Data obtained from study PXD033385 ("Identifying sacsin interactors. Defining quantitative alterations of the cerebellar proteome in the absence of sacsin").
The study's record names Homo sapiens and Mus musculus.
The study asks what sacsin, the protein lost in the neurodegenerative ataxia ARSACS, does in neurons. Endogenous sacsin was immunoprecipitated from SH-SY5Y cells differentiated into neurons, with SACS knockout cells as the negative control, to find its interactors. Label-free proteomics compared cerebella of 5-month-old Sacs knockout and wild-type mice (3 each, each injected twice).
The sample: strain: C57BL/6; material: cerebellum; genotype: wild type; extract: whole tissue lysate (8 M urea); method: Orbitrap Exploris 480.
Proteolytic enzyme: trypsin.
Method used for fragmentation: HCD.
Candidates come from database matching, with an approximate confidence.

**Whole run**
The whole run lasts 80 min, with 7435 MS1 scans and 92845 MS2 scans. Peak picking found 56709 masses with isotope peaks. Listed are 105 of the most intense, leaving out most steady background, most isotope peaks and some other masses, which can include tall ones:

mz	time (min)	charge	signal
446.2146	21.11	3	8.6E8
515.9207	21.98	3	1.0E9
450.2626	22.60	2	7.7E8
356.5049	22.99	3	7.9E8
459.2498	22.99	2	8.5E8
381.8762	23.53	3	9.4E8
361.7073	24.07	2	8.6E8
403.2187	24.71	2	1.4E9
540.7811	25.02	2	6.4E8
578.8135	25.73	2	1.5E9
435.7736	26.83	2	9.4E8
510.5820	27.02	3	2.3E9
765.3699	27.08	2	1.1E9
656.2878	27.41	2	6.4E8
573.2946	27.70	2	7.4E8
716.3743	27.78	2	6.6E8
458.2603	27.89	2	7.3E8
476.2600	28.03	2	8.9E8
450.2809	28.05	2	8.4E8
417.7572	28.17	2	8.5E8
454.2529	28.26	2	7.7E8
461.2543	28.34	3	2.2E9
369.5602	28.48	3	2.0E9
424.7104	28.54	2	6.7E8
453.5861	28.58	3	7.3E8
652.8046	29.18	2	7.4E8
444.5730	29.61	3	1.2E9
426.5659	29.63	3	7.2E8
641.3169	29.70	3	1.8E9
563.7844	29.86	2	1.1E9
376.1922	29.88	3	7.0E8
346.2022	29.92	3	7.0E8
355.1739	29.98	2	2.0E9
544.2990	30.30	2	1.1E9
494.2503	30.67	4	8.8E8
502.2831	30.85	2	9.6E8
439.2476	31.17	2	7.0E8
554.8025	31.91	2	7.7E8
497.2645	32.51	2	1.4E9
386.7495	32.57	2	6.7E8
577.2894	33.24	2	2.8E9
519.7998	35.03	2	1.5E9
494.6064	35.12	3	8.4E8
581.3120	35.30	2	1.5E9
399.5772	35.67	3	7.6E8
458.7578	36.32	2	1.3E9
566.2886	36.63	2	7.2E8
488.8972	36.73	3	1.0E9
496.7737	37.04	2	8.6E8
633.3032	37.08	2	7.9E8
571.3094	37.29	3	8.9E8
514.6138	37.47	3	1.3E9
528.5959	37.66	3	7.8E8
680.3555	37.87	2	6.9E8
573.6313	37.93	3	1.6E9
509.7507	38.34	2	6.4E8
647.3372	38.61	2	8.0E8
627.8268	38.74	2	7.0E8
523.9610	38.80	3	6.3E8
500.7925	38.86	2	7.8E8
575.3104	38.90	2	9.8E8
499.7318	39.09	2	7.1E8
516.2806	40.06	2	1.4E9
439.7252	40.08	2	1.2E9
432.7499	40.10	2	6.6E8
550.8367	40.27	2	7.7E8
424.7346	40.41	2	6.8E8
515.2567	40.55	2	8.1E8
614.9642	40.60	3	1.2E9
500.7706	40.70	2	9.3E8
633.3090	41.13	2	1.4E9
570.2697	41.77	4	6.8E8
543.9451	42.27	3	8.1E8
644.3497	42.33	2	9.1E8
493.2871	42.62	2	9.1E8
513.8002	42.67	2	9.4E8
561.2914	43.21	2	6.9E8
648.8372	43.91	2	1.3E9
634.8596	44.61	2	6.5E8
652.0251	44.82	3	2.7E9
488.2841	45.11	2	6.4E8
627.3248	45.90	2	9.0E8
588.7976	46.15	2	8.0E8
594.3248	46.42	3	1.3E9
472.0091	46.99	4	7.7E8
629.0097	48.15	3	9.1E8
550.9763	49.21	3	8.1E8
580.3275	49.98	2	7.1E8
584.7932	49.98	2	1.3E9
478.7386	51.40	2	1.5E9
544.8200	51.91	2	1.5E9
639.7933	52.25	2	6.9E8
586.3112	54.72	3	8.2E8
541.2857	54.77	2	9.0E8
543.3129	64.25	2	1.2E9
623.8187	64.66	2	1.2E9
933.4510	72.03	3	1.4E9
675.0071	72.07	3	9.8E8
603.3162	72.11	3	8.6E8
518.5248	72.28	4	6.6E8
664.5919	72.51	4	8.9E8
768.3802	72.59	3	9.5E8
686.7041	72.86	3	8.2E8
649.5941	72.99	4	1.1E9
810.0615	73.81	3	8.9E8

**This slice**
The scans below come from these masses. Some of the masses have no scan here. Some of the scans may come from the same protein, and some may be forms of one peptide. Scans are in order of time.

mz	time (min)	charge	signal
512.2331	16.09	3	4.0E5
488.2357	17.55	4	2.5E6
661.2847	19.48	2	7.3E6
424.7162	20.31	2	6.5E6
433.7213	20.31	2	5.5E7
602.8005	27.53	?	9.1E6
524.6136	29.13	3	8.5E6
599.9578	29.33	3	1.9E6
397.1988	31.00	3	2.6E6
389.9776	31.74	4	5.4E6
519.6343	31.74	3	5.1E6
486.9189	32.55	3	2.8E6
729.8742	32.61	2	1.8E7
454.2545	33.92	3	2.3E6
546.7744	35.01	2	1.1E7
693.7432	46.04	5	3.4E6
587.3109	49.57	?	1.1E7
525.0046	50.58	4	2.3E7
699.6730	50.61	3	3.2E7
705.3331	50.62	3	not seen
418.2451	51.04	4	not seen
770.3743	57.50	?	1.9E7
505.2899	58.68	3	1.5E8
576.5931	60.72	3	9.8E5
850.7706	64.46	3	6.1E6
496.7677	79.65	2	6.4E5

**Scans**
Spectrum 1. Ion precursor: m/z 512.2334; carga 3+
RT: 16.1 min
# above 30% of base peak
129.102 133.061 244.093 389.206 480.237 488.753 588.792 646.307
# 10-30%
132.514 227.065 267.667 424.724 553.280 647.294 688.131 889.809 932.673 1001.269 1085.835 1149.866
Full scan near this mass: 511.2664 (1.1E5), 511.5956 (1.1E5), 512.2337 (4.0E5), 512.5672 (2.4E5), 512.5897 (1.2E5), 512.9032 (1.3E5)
Peptide call: DQDAEQAPEYRGR
Confidence: 99%
Source protein: Myelin-oligodendrocyte glycoprotein (Mog, Q61885)
Peaks accounted for: 227.065 b2-NH3+, 244.093 b2+, 389.206 y6++, 424.724 y7++, 480.237 y8-NH3++, 488.753 y8++, 553.280 y9++, 588.792 y10++, 646.307 y11++

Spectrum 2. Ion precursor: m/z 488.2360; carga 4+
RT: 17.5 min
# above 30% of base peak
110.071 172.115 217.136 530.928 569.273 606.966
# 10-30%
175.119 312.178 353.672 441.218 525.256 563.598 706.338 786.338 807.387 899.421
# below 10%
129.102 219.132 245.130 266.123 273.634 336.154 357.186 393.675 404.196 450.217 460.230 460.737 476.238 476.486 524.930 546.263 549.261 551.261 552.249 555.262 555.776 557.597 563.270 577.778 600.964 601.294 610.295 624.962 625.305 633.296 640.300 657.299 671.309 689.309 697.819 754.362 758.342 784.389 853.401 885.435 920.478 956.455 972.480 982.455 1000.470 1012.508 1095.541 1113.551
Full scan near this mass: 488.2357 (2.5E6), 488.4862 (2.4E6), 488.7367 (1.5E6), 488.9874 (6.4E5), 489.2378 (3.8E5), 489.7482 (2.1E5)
Peptide call: MIDERQQELTHQEHR
Confidence: 99%
Source protein: Vinculin (Vcl, Q64727)
Peaks accounted for: 110.071 H immonium, 175.119 y1+, 217.136 a2+, 245.130 b2+, 266.123 internal-HQ, 312.178 y2+, 353.672 y5++, 404.196 y6++, 441.218 y3+, 460.737 y7++, 525.256 y8++, 530.928 y12+++, 552.249 y4-NH3+, 563.270 b9-H2O++, 569.273 y4+, 606.966 y14+++, 689.309 y5-NH3+, 706.338 y5+, 807.387 y6+, 853.401 y13++

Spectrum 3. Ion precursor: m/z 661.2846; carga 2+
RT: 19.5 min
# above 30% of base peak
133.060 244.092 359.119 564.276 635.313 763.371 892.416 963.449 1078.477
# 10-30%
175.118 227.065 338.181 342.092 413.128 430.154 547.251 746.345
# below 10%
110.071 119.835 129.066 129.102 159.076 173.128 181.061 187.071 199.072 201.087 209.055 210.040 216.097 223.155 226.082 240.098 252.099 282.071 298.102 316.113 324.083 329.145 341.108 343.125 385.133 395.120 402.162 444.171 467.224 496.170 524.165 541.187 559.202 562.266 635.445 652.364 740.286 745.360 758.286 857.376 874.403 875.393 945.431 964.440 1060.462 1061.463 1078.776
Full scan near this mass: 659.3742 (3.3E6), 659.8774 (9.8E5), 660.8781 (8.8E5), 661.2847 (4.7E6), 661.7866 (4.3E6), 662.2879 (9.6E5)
Peptide call: DQDAEQAPEYR
Confidence: 99%
Source protein: Myelin-oligodendrocyte glycoprotein (Mog, Q61885)
Peaks accounted for: 159.076 internal-DA-CO, 175.118 y1+, 187.071 internal-DA, 201.087 internal-AE, 216.097 a2+, 226.082 b2-H2O+, 227.065 b2-NH3+, 244.092 b2+, 298.102 internal-DAE-H2O, 316.113 internal-DAE, 329.145 internal-AEQ, 338.181 y2+, 341.108 b3-H2O+, 342.092 b3-NH3+, 359.119 b3+, 402.162 a4+, 413.128 b4-NH3+, 430.154 b4+, 444.171 internal-QDAE, 467.224 y3+, 541.187 b5-H2O+, 547.251 y4-NH3+, 559.202 b5+, 564.276 y4+, 635.313 y5+, 740.286 b7-H2O+, 745.360 y6-H2O+, 746.345 y6-NH3+, 758.286 b7+, 763.371 y6+, 874.403 y7-H2O+, 875.393 y7-NH3+, 892.416 y7+, 945.431 y8-H2O+, 963.449 y8+, 1060.462 y9-H2O+, 1061.463 y9-H2O+ isotope, 1078.477 y9+

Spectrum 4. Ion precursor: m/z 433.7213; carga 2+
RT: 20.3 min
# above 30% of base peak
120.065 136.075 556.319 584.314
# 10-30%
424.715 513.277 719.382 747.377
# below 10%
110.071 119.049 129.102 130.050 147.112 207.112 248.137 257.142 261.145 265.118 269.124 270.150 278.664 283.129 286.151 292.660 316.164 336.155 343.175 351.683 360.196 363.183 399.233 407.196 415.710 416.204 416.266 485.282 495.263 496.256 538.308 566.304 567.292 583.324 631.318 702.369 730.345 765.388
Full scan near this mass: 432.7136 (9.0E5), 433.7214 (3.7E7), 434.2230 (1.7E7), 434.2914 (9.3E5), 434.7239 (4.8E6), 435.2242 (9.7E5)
Peptide call: ERLNAYT
Confidence: 99%
Source protein: Neuronal membrane glycoprotein M6-a (Gpm6a, P35802)
Peaks accounted for: 120.065 y1+, 136.075 Y immonium, 248.137 b4-H2O++, 257.142 b4++, 265.118 y2-H2O+, 269.124 b2-NH3+, 283.129 y2+, 286.151 b2+, 292.660 b5++, 336.155 y3-H2O+, 360.196 y6-H2O++, 399.233 b3+, 424.715 precursor-H2O++, 485.282 a4+, 495.263 b4-H2O+, 496.256 b4-NH3+, 513.277 b4+, 556.319 a5+, 566.304 b5-H2O+, 567.292 b5-NH3+, 584.314 b5+, 719.382 y6-H2O+, 730.345 b6-NH3+, 747.377 b6+

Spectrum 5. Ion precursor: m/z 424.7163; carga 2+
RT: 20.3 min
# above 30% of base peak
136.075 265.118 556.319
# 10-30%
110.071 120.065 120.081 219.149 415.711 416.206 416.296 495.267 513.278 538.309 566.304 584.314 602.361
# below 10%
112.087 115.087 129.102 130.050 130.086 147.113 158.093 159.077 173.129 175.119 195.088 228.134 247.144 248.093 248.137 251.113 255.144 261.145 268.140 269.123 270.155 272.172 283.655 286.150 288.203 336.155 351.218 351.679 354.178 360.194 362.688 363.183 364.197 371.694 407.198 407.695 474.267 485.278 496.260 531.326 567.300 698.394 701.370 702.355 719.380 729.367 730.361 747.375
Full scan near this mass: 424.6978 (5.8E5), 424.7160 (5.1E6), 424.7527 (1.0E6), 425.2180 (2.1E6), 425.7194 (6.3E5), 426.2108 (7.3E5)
Against scan 4, the neutral mass is about 18.01 Da lighter. Recurring here: scan 4's b2+, b4+, b5+ and b6+. Moved by the same mass: that scan's y2+ to 265.118.
Peptide call: ERLNAYT(-18.01)
Confidence: 85%
Source protein: Neuronal membrane glycoprotein M6-a (Gpm6a, P35802)
Peaks accounted for: 112.087 R-NH3 immonium, 136.075 Y immonium, 228.134 internal-LN, 248.137 b4-H2O++, 265.118 y2+, 268.140 b2-H2O+, 269.123 b2-NH3+, 283.655 b5-H2O++, 286.150 b2+, 336.155 y3+, 351.679 y6-NH3++, 360.194 y6++, 415.711 precursor-H2O++, 416.206 precursor-NH3++, 485.278 a4+, 495.267 b4-H2O+, 513.278 b4+, 556.319 a5+, 566.304 b5-H2O+, 584.314 b5+, 701.370 y6-H2O+, 702.355 y6-NH3+, 719.380 y6+, 729.367 b6-H2O+, 747.375 b6+

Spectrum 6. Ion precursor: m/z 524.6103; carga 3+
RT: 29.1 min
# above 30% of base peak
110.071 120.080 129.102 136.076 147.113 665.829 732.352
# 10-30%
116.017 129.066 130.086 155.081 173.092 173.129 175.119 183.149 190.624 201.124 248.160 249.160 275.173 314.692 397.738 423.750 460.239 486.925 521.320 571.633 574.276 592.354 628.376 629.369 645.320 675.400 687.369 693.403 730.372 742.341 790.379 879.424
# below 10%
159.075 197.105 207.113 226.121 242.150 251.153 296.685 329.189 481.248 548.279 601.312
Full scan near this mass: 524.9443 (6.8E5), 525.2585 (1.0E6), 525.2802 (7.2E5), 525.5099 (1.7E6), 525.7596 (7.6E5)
Peptide call: GRPPIATFSANPDTK
Confidence: 99%
Source protein: E1A-binding protein p400 (Ep400, Q8CHI8)
Peaks accounted for: 120.080 F immonium, 129.102 y1-H2O+, 130.086 y1-NH3+, 147.113 y1+, 159.075 internal-SA, 173.092 y3-H2O++, 197.105 b2-NH3+, 248.160 y2+, 296.685 b6++, 460.239 y4+, 521.320 b5+, 548.279 b11-NH3++, 592.354 b6+, 645.320 y6+, 675.400 b7-H2O+, 693.403 b7+, 732.352 y7+, 879.424 y8+

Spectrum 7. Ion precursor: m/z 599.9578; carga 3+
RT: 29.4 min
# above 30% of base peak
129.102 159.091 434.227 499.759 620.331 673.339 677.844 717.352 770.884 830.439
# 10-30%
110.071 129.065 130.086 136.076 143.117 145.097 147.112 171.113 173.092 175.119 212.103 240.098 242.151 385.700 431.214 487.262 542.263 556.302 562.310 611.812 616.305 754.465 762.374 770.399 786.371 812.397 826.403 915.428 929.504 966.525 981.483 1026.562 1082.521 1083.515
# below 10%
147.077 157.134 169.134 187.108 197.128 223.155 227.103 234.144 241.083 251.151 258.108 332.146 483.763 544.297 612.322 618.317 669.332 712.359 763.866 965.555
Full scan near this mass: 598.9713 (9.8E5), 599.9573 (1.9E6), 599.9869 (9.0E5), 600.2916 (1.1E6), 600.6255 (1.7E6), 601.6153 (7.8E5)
Peptide call: EQWDQLPRDQQQAR
Confidence: 90%
Source protein: Ubiquitin conjugation factor E4 B (Ube4b, Q9ES00)
Peaks accounted for: 159.091 W immonium, 175.119 y1+, 240.098 b2-H2O+, 241.083 b2-NH3+, 258.108 b2+, 499.759 y8++, 556.302 y9++, 611.812 y10-NH3++, 620.331 y10++, 669.332 y11-NH3++, 677.844 y11++, 762.374 y12-NH3++, 770.884 y12++, 826.403 y13-NH3++, 981.483 y8-NH3+
Likely interfering peptide: GHHVLEPPVITEQSPR, 3+, precursor 599.32. Ions: 332.146 b3+, 431.214 b4+, 487.262 y4+, 544.297 b5+, 616.305 y5+, 673.339 b6+, 717.352 y6+, 770.399 b7+, 830.439 y7+, 929.504 y8+, 1026.562 y9+

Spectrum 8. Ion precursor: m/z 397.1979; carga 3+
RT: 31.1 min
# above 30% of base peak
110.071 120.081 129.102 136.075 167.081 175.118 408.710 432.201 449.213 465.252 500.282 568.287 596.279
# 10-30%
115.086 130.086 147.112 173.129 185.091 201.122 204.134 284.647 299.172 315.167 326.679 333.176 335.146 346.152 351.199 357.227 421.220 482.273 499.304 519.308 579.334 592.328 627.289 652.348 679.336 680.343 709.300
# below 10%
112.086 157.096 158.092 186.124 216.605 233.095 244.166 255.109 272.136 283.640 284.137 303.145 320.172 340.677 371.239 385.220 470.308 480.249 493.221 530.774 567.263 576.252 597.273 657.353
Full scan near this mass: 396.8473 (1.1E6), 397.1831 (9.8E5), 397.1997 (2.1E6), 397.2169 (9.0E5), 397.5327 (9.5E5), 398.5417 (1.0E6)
Peptide call: EMIDRIPCGR
Confidence: 99%
Source protein: 2,4-dienoyl-CoA reductase [(3E)-enoyl-CoA-producing], mitochondrial (Decr1, Q9CQ62)
Peaks accounted for: 112.086 R-NH3 immonium, 158.092 y1-NH3+, 175.118 y1+, 216.605 y4++, 233.095 a2+, 335.146 y3+, 351.199 y6++, 385.220 internal-IDR, 408.710 y7++, 432.201 y4+, 465.252 y8++, 482.273 internal-DRIP, 530.774 y9++, 627.289 b5-H2O+

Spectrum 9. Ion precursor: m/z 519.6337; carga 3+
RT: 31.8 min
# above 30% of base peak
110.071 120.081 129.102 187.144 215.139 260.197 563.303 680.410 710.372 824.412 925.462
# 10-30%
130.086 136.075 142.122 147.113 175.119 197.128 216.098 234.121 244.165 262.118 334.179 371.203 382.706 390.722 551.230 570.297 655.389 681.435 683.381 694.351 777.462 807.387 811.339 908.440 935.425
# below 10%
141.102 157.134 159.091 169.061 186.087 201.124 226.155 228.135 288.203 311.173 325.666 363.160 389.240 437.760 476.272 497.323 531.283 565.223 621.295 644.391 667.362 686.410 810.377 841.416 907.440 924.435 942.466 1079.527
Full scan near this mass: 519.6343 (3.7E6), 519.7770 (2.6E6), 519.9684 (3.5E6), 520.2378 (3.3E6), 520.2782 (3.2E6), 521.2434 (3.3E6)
Peptide call: GQDIRIPPPLVHSK
Confidence: 99%
Source protein: Creatine kinase U-type, mitochondrial (Ckmt1, P30275)
Peaks accounted for: 110.071 H immonium, 129.102 y1-H2O+, 130.086 y1-NH3+, 147.113 y1+, 169.061 b2-NH3+, 186.087 b2+, 371.203 y3+, 390.722 b7++, 437.760 y8++, 570.297 b5+, 655.389 a6+, 680.410 y6+, 683.381 b6+, 686.410 y12++, 777.462 y7+
Likely interfering peptide: ITNFSTDIK, 2+, precursor 519.78. Ions: 215.139 b2+, 260.197 y2+, 476.272 y4+, 563.303 y5+, 710.372 y6+, 824.412 y7+, 925.462 y8+

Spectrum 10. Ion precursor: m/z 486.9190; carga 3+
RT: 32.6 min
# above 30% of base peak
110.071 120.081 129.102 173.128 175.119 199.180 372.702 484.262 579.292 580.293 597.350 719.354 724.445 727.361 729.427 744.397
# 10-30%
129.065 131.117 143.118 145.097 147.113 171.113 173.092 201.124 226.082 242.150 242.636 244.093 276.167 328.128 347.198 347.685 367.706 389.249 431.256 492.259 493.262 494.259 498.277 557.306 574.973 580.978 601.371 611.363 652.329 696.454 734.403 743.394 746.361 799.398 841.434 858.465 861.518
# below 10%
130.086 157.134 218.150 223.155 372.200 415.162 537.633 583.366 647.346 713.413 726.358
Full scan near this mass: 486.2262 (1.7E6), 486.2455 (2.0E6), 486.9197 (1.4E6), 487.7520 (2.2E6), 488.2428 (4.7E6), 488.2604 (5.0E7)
Peptide call: LAGEGQAIDGAELSK
Confidence: 60%
Source protein: WD repeat-containing protein 37 (Wdr37, Q8CBE3), if the peptide is right
Peaks accounted for: 129.102 y1-H2O+, 130.086 y1-NH3+, 147.113 y1+, 157.134 a2+, 242.150 b3+, 719.354 y7+

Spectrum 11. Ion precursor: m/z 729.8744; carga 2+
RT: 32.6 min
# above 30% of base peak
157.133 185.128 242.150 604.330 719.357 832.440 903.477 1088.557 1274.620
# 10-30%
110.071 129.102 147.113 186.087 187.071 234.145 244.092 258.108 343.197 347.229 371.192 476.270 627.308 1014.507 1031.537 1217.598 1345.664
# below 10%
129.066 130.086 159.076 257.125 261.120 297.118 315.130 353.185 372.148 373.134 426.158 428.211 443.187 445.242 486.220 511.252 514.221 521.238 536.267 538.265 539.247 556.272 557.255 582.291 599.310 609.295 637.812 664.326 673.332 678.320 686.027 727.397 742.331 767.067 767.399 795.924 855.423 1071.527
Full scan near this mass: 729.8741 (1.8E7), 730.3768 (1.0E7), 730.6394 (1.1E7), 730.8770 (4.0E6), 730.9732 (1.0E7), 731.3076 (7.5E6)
Peptide call: LAGEGQAIDGAELSK
Confidence: 99%
Source protein: WD repeat-containing protein 37 (Wdr37, Q8CBE3)
Peaks accounted for: 129.066 internal-AG, 129.102 y1-H2O+, 130.086 y1-NH3+, 147.113 y1+, 157.133 a2+, 159.076 internal-GE-CO, 185.128 b2+, 186.087 internal-GQ, 187.071 internal-GE, 234.145 y2+, 242.150 b3+, 244.092 internal-GEG, 257.125 internal-GQA, 258.108 internal-AGE, 297.118 internal-EGQ-H2O, 315.130 internal-EGQ, 343.197 a4+, 347.229 y3+, 353.185 b4-H2O+, 371.192 b4+, 372.148 internal-GEGQ, 373.134 internal-DGAE, 428.211 b5+, 476.270 y4+, 536.267 y11-NH3++, 538.265 b6-H2O+, 539.247 b6-NH3+, 556.272 b6+, 599.310 a7+, 604.330 y6+, 627.308 b7+, 637.812 y13++, 664.326 y14-H2O++, 673.332 y14++, 719.357 y7+, 832.440 y8+, 855.423 b9+, 903.477 y9+, 1014.507 y10-NH3+, 1031.537 y10+, 1071.527 y11-NH3+, 1088.557 y11+, 1217.598 y12+, 1274.620 y13+, 1345.664 y14+

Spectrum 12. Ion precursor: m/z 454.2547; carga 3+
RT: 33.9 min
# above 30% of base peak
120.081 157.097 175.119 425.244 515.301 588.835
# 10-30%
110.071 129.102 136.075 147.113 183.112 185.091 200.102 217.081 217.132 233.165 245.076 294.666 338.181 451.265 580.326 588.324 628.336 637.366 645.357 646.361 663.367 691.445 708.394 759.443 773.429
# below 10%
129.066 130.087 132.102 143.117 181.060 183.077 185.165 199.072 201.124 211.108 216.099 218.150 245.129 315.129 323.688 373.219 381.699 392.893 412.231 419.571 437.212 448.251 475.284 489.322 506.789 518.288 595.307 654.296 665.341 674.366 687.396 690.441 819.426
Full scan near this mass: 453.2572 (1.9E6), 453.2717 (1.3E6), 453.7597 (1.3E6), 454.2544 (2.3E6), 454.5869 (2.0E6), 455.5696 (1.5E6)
Peptide call: SPFSRVVHLYR
Confidence: 99%
Source protein: Myelin-oligodendrocyte glycoprotein (Mog, Q61885)
Peaks accounted for: 110.071 H immonium, 120.081 F immonium, 136.075 Y immonium, 157.097 a2+, 175.119 y1+, 185.091 b2+, 217.132 internal-PF-CO, 245.129 internal-PF, 294.666 y4++, 338.181 y2+, 392.893 y9+++, 425.244 y10+++, 448.251 precursor-H2O+++, 451.265 y3+, 506.789 y8-NH3++, 515.301 y8++, 580.326 y9-NH3++, 588.324 y4+, 588.835 y9++, 637.366 y10++, 674.366 b6+, 687.396 y5+, 773.429 b7+

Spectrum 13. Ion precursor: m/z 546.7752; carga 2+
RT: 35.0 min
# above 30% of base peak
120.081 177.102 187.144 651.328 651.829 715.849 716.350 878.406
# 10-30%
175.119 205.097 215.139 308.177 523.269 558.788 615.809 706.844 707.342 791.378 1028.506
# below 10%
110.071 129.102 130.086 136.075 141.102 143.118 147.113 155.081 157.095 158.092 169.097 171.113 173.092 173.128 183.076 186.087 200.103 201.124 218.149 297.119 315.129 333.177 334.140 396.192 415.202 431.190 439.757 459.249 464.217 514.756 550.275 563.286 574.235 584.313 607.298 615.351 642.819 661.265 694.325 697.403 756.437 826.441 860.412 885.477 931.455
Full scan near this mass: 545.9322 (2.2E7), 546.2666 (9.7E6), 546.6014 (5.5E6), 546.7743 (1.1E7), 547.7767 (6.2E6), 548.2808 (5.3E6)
Peptide call: TISPMVMDAK
Confidence: 99%
Source protein: Vinculin (Vcl, Q64727)
Peaks accounted for: 129.102 y1-H2O+, 130.086 y1-NH3+, 147.113 y1+, 187.144 a2+, 201.124 y2-NH3+, 215.139 b2+, 218.149 y2+, 333.177 y3+, 396.192 y7++, 415.202 internal-SPMV, 464.217 y4+, 563.286 y5+, 574.235 internal-PMVMD, 694.325 y6+, 791.378 y7+, 878.406 y8+
Likely interfering peptide: QRVAELEAQVAVEPVRAGEK, 4+, precursor 545.55. Ions: 584.313 b5+, 697.403 b6+, 756.437 y7+, 826.441 b7+, 885.477 y8+

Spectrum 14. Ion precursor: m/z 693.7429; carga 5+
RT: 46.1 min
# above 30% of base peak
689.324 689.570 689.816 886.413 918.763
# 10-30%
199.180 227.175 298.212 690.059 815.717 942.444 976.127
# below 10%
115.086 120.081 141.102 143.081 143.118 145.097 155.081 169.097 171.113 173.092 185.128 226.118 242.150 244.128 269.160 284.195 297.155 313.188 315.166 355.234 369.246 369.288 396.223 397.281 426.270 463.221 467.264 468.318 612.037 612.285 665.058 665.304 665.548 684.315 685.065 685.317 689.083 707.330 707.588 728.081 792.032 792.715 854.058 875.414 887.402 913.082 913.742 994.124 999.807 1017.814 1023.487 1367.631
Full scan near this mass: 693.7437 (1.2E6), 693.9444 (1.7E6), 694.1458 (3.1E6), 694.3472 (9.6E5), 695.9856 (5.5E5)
Peptide call: LLAVAATAPPDAPNREEVFDERAANFENHSGR
Confidence: 90%
Source protein: Vinculin (Vcl, Q64727)
Peaks accounted for: 120.081 F immonium, 199.180 a2+, 226.118 internal-AAT-H2O, 227.175 b2+, 242.150 internal-AVA, 244.128 internal-AAT, 284.195 internal-LAV, 298.212 b3+, 313.188 internal-AVAA, 315.166 internal-AATA, 355.234 internal-LAVA, 369.288 a4+, 397.281 b4+, 463.221 y12+++, 468.318 b5+, 685.317 y12-H2O++, 792.032 y20+++, 815.717 y21+++, 854.058 y22+++, 886.413 y23+++, 918.763 y24+++, 942.444 y25+++, 976.127 y26+++, 999.807 y27+++, 1023.487 y28+++

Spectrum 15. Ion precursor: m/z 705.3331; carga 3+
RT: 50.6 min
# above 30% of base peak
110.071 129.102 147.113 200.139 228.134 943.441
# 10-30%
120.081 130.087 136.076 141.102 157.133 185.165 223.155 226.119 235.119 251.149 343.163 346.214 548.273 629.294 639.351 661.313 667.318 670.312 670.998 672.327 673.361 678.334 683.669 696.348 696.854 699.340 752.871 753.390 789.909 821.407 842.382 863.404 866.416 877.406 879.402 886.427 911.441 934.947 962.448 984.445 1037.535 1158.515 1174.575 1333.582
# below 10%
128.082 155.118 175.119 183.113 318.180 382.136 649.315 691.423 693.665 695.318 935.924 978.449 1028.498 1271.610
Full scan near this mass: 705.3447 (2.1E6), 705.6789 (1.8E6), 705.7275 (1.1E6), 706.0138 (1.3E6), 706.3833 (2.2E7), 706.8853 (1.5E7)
Peptide call: NIDEHANEDVERM(+15.99)LLGNK selected as M+1
Confidence: 45%
Not ruled out: N(+0.98)IDEHANEDVERM(+15.99)LLGNK (20%)
Source protein: Ras-related protein Rab-10 (Rab10, P61027), if the peptide is right
Fragments explained for the leading candidate: 110.071 H immonium, 129.102 y1-H2O+, 130.087 y1-NH3+, 147.113 y1+, 200.139 a2+, 228.134 b2+, 318.180 y3+, 343.163 b3+, 382.136 internal-DEH, 629.294 y16+++, 683.669 precursor-CH4SO+++, 699.340 precursor-NH3+++, 752.871 y13++, 821.407 y14++, 877.406 y15-NH3++, 911.441 y16-CH4SO++, 943.441 y16++

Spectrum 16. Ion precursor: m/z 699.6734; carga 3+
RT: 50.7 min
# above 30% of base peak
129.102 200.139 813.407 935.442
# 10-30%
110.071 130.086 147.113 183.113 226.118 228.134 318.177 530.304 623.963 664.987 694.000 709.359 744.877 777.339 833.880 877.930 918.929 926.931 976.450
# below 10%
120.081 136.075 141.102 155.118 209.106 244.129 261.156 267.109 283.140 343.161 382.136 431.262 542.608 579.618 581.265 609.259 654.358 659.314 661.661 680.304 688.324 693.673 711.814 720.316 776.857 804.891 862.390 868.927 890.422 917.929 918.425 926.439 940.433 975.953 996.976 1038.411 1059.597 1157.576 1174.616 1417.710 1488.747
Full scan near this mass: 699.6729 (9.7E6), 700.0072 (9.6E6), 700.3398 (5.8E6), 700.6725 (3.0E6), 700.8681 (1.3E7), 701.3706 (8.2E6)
Peptide call: NIDEHANEDVERMLLGNK
Confidence: 99%
Source protein: Ras-related protein Rab-10 (Rab10, P61027)
Peaks accounted for: 110.071 H immonium, 129.102 y1-H2O+, 130.086 y1-NH3+, 147.113 y1+, 200.139 a2+, 228.134 b2+, 244.129 y2-NH3+, 261.156 y2+, 267.109 internal-EH, 318.177 y3+, 343.161 b3+, 382.136 internal-DEH, 431.262 y4+, 530.304 y9++, 581.265 a5+, 609.259 b5+, 623.963 y16+++, 661.661 y17+++, 680.304 b6+, 693.673 precursor-H2O+++, 694.000 precursor-NH3+++, 709.359 y12++, 711.814 b12++, 744.877 y13++, 777.339 b13++, 804.891 y14-NH3++, 813.407 y14++, 833.880 b14++, 868.927 y15-H2O++, 877.930 y15++, 890.422 b15++, 918.929 b16++, 926.439 y16-H2O++, 926.931 y16-NH3++, 935.442 y16++, 975.953 b17++, 976.450 b17++ isotope, 1038.411 b9+, 1059.597 y9+, 1174.616 y10+, 1417.710 y12+, 1488.747 y13+

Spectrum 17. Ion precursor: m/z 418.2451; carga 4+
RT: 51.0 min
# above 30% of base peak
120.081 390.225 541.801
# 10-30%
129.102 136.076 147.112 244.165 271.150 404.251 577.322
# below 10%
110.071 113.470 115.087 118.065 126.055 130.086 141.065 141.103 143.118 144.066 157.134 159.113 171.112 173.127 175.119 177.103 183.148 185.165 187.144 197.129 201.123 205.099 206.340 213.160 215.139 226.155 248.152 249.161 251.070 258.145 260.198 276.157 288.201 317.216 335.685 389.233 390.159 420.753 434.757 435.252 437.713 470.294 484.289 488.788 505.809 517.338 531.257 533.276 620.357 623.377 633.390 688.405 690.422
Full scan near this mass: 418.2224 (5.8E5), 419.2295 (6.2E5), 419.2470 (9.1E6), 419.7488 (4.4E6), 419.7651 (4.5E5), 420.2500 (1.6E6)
Peptide call: REVERVVVDALSGLK
Confidence: 99%
Source protein: Creatine kinase U-type, mitochondrial (Ckmt1, P30275) (or a close relative)
Peaks accounted for: 129.102 y1-H2O+, 130.086 y1-NH3+, 147.112 y1+, 159.113 y3++, 258.145 internal-LSG, 260.198 y2+, 317.216 y3+, 335.685 b5++, 404.251 y4+, 434.757 b7++, 484.289 b8++, 517.338 y5+, 541.801 b9++, 577.322 b10++

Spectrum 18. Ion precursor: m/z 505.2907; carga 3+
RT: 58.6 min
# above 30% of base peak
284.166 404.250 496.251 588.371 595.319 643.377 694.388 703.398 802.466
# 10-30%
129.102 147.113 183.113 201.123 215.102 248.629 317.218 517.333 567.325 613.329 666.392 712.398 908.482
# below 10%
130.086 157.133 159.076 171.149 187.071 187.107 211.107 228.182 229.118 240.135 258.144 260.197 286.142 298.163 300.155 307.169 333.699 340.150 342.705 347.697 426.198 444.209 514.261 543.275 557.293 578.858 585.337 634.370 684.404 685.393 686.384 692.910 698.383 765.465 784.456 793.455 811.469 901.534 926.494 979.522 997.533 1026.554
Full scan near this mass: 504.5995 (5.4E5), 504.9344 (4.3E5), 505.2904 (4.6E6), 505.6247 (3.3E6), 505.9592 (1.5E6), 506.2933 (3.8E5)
Relative to scan 17, the neutral mass is about 156.10 Da lighter. Shared peaks include scan 17's y1+, y2+, y3+, y4+ and y5+.
Peptide call: EVERVVVDALSGLK
Confidence: 99%
Source protein: Creatine kinase U-type, mitochondrial (Ckmt1, P30275) (or a close relative)
Peaks accounted for: 129.102 y1-H2O+, 130.086 y1-NH3+, 147.113 y1+, 159.076 internal-DA-CO, 187.071 internal-DA, 187.107 internal-VD-CO, 201.123 a2+, 211.107 b2-H2O+, 215.102 internal-VD, 229.118 b2+, 240.135 internal-LSG-H2O, 248.629 b4-H2O++, 258.144 internal-LSG, 260.197 y2+, 286.142 internal-VDA, 298.163 b5-H2O++, 300.155 internal-DAL, 307.169 b5++, 317.218 y3+, 340.150 b3-H2O+, 347.697 b6-H2O++, 404.250 y4+, 496.251 b4-H2O+, 514.261 b4+, 517.333 y5+, 578.858 y11++, 585.337 a5+, 588.371 y6+, 595.319 b5-H2O+, 613.329 b5+, 634.370 y12-H2O++, 643.377 y12++, 684.404 y13-NH3++, 685.393 y7-H2O+, 692.910 y13++, 694.388 b6-H2O+, 703.398 y7+, 712.398 b6+, 784.456 y8-H2O+, 793.455 b7-H2O+, 802.466 y8+, 811.469 b7+, 901.534 y9+, 908.482 b8-H2O+, 926.494 b8+, 979.522 b9-H2O+, 997.533 b9+

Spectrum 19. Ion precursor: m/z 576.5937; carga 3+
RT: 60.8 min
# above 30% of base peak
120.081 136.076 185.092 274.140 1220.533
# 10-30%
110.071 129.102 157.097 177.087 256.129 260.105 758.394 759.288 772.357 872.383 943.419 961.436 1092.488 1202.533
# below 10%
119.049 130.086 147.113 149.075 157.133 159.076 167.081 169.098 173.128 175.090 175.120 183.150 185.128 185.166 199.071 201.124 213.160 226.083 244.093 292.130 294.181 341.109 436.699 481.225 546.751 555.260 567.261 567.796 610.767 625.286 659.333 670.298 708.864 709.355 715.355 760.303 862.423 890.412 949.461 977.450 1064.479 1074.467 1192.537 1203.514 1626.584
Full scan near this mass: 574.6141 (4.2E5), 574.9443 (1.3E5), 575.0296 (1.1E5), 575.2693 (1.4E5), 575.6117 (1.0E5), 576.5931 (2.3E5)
Peptide call: ENDFDRLAMQYAPSA
Confidence: 99%
Source protein: Coatomer subunit epsilon (Cope, O89079)
Peaks accounted for: 120.081 F immonium, 136.076 Y immonium, 157.097 internal-PS-CO, 157.133 internal-LA-CO, 159.076 y2-H2O+, 167.081 internal-PS-H2O, 169.098 internal-AP, 177.087 y2+, 185.092 internal-PS, 185.128 internal-LA, 226.083 b2-H2O+, 244.093 b2+, 256.129 y3-H2O+, 260.105 internal-MQ, 274.140 y3+, 292.130 internal-QY, 341.109 b3-H2O+, 436.699 b7-H2O++, 481.225 b8++, 546.751 b9++, 610.767 b10++, 760.303 b6-NH3+, 872.383 b7-H2O+, 890.412 b7+, 943.419 b8-H2O+, 961.436 b8+, 1064.479 a9+, 1074.467 b9-H2O+, 1092.488 b9+, 1192.537 a10+, 1202.533 b10-H2O+, 1203.514 b10-NH3+, 1220.533 b10+

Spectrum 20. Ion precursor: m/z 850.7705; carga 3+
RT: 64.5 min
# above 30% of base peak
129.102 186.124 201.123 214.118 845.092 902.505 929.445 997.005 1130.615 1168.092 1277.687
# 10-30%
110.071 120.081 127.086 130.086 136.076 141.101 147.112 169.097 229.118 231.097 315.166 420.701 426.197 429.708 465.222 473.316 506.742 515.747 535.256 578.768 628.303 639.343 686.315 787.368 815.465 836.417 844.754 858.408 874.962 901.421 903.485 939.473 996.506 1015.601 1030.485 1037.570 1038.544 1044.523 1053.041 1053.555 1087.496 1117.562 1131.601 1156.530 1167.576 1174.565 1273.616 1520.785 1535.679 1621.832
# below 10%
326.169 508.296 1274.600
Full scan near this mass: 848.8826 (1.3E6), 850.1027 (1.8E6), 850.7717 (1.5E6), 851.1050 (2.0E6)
Peptide call: (+43.01)-RGTGGVDTAATGSVFDISNLDRLGK
Confidence: 40%
Source protein: Creatine kinase U-type, mitochondrial (Ckmt1, P30275), if the peptide is right
Peaks accounted for: 120.081 F immonium, 129.102 y1-H2O+, 130.086 y1-NH3+, 147.112 y1+, 186.124 y2-H2O+, 201.123 internal-IS, 214.118 internal-GGV, 229.118 internal-DI, 315.166 internal-ISN, 420.701 b9-H2O++, 429.708 b9++, 465.222 b10++, 473.316 y4+, 506.742 b11-H2O++, 508.296 y9++, 515.747 b11++, 535.256 b12-H2O++, 578.768 b13-H2O++, 628.303 b14-H2O++, 639.343 y11++, 686.315 b7+, 787.368 b8+, 815.465 y7+, 844.754 precursor-H2O+++, 845.092 precursor-NH3+++, 858.408 b9+, 902.505 y8+, 929.445 b10+, 1015.601 y9+, 1030.485 b11+, 1087.496 b12+, 1117.562 b22++, 1130.615 y10+, 1156.530 b13-H2O+, 1167.576 y24-NH3++, 1174.565 b13+, 1273.616 b14+, 1277.687 y11+, 1520.785 y14+, 1535.679 b16+, 1621.832 y15+

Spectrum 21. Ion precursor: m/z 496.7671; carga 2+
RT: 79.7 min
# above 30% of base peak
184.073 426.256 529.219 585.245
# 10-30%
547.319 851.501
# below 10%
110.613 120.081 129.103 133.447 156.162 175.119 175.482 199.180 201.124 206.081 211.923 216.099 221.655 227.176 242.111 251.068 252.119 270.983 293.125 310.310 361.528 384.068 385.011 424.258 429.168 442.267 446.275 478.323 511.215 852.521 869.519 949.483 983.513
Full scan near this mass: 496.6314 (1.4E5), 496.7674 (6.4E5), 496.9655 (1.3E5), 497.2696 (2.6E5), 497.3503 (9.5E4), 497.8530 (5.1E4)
Peptide call: unassigned

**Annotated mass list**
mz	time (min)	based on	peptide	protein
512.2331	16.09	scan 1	DQDAEQAPEYRGR	Mog
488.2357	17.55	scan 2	MIDERQQELTHQEHR	Vcl
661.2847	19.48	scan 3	DQDAEQAPEYR	Mog
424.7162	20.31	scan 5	ERLNAYT(-18.01)	Gpm6a
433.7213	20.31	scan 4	ERLNAYT	Gpm6a
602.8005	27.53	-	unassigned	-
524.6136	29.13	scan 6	GRPPIATFSANPDTK	Ep400
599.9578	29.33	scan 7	EQWDQLPRDQQQAR	Ube4b
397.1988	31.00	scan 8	EMIDRIPCGR	Decr1
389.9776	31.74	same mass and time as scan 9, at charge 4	GQDIRIPPPLVHSK	Ckmt1
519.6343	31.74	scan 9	GQDIRIPPPLVHSK	Ckmt1
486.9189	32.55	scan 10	LAGEGQAIDGAELSK (uncertain)	Wdr37, if the peptide is right
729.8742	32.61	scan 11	LAGEGQAIDGAELSK	Wdr37
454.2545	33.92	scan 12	SPFSRVVHLYR	Mog
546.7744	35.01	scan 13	TISPMVMDAK	Vcl
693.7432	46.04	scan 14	LLAVAATAPPDAPNREEVFDERAANFENHSGR	Vcl
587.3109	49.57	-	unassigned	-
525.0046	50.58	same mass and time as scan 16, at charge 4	NIDEHANEDVERMLLGNK	Rab10
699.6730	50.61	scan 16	NIDEHANEDVERMLLGNK	Rab10
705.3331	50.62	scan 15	NIDEHANEDVERM(+15.99)LLGNK selected as M+1 (only a guess)	Rab10, if the peptide is right
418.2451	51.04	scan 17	REVERVVVDALSGLK	Ckmt1 (or a close relative)
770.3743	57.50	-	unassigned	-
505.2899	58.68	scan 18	EVERVVVDALSGLK	Ckmt1 (or a close relative)
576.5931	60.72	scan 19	ENDFDRLAMQYAPSA	Cope
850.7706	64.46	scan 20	(+43.01)-RGTGGVDTAATGSVFDISNLDRLGK (only a guess)	Ckmt1, if the peptide is right
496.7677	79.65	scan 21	unassigned	-

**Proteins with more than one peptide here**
- Scans 1, 3 and 12: 3 peptides of Myelin-oligodendrocyte glycoprotein (Mog, Q61885). These scans cover residues 70-80 and 84-96 of its 246 residues.
- Scans 2, 13 and 14: 3 peptides of Vinculin (Vcl, Q64727). These scans cover residues 174-188, 608-639 and 793-802 of its 1066 residues.
- Scans 9, 17 and 18: 3 peptides of Creatine kinase U-type, mitochondrial (Ckmt1, P30275). These scans cover residues 186-200 and 404-417 of its 418 residues. 2 of the peptides could also come from a close relative. Scan 20 may belong here too.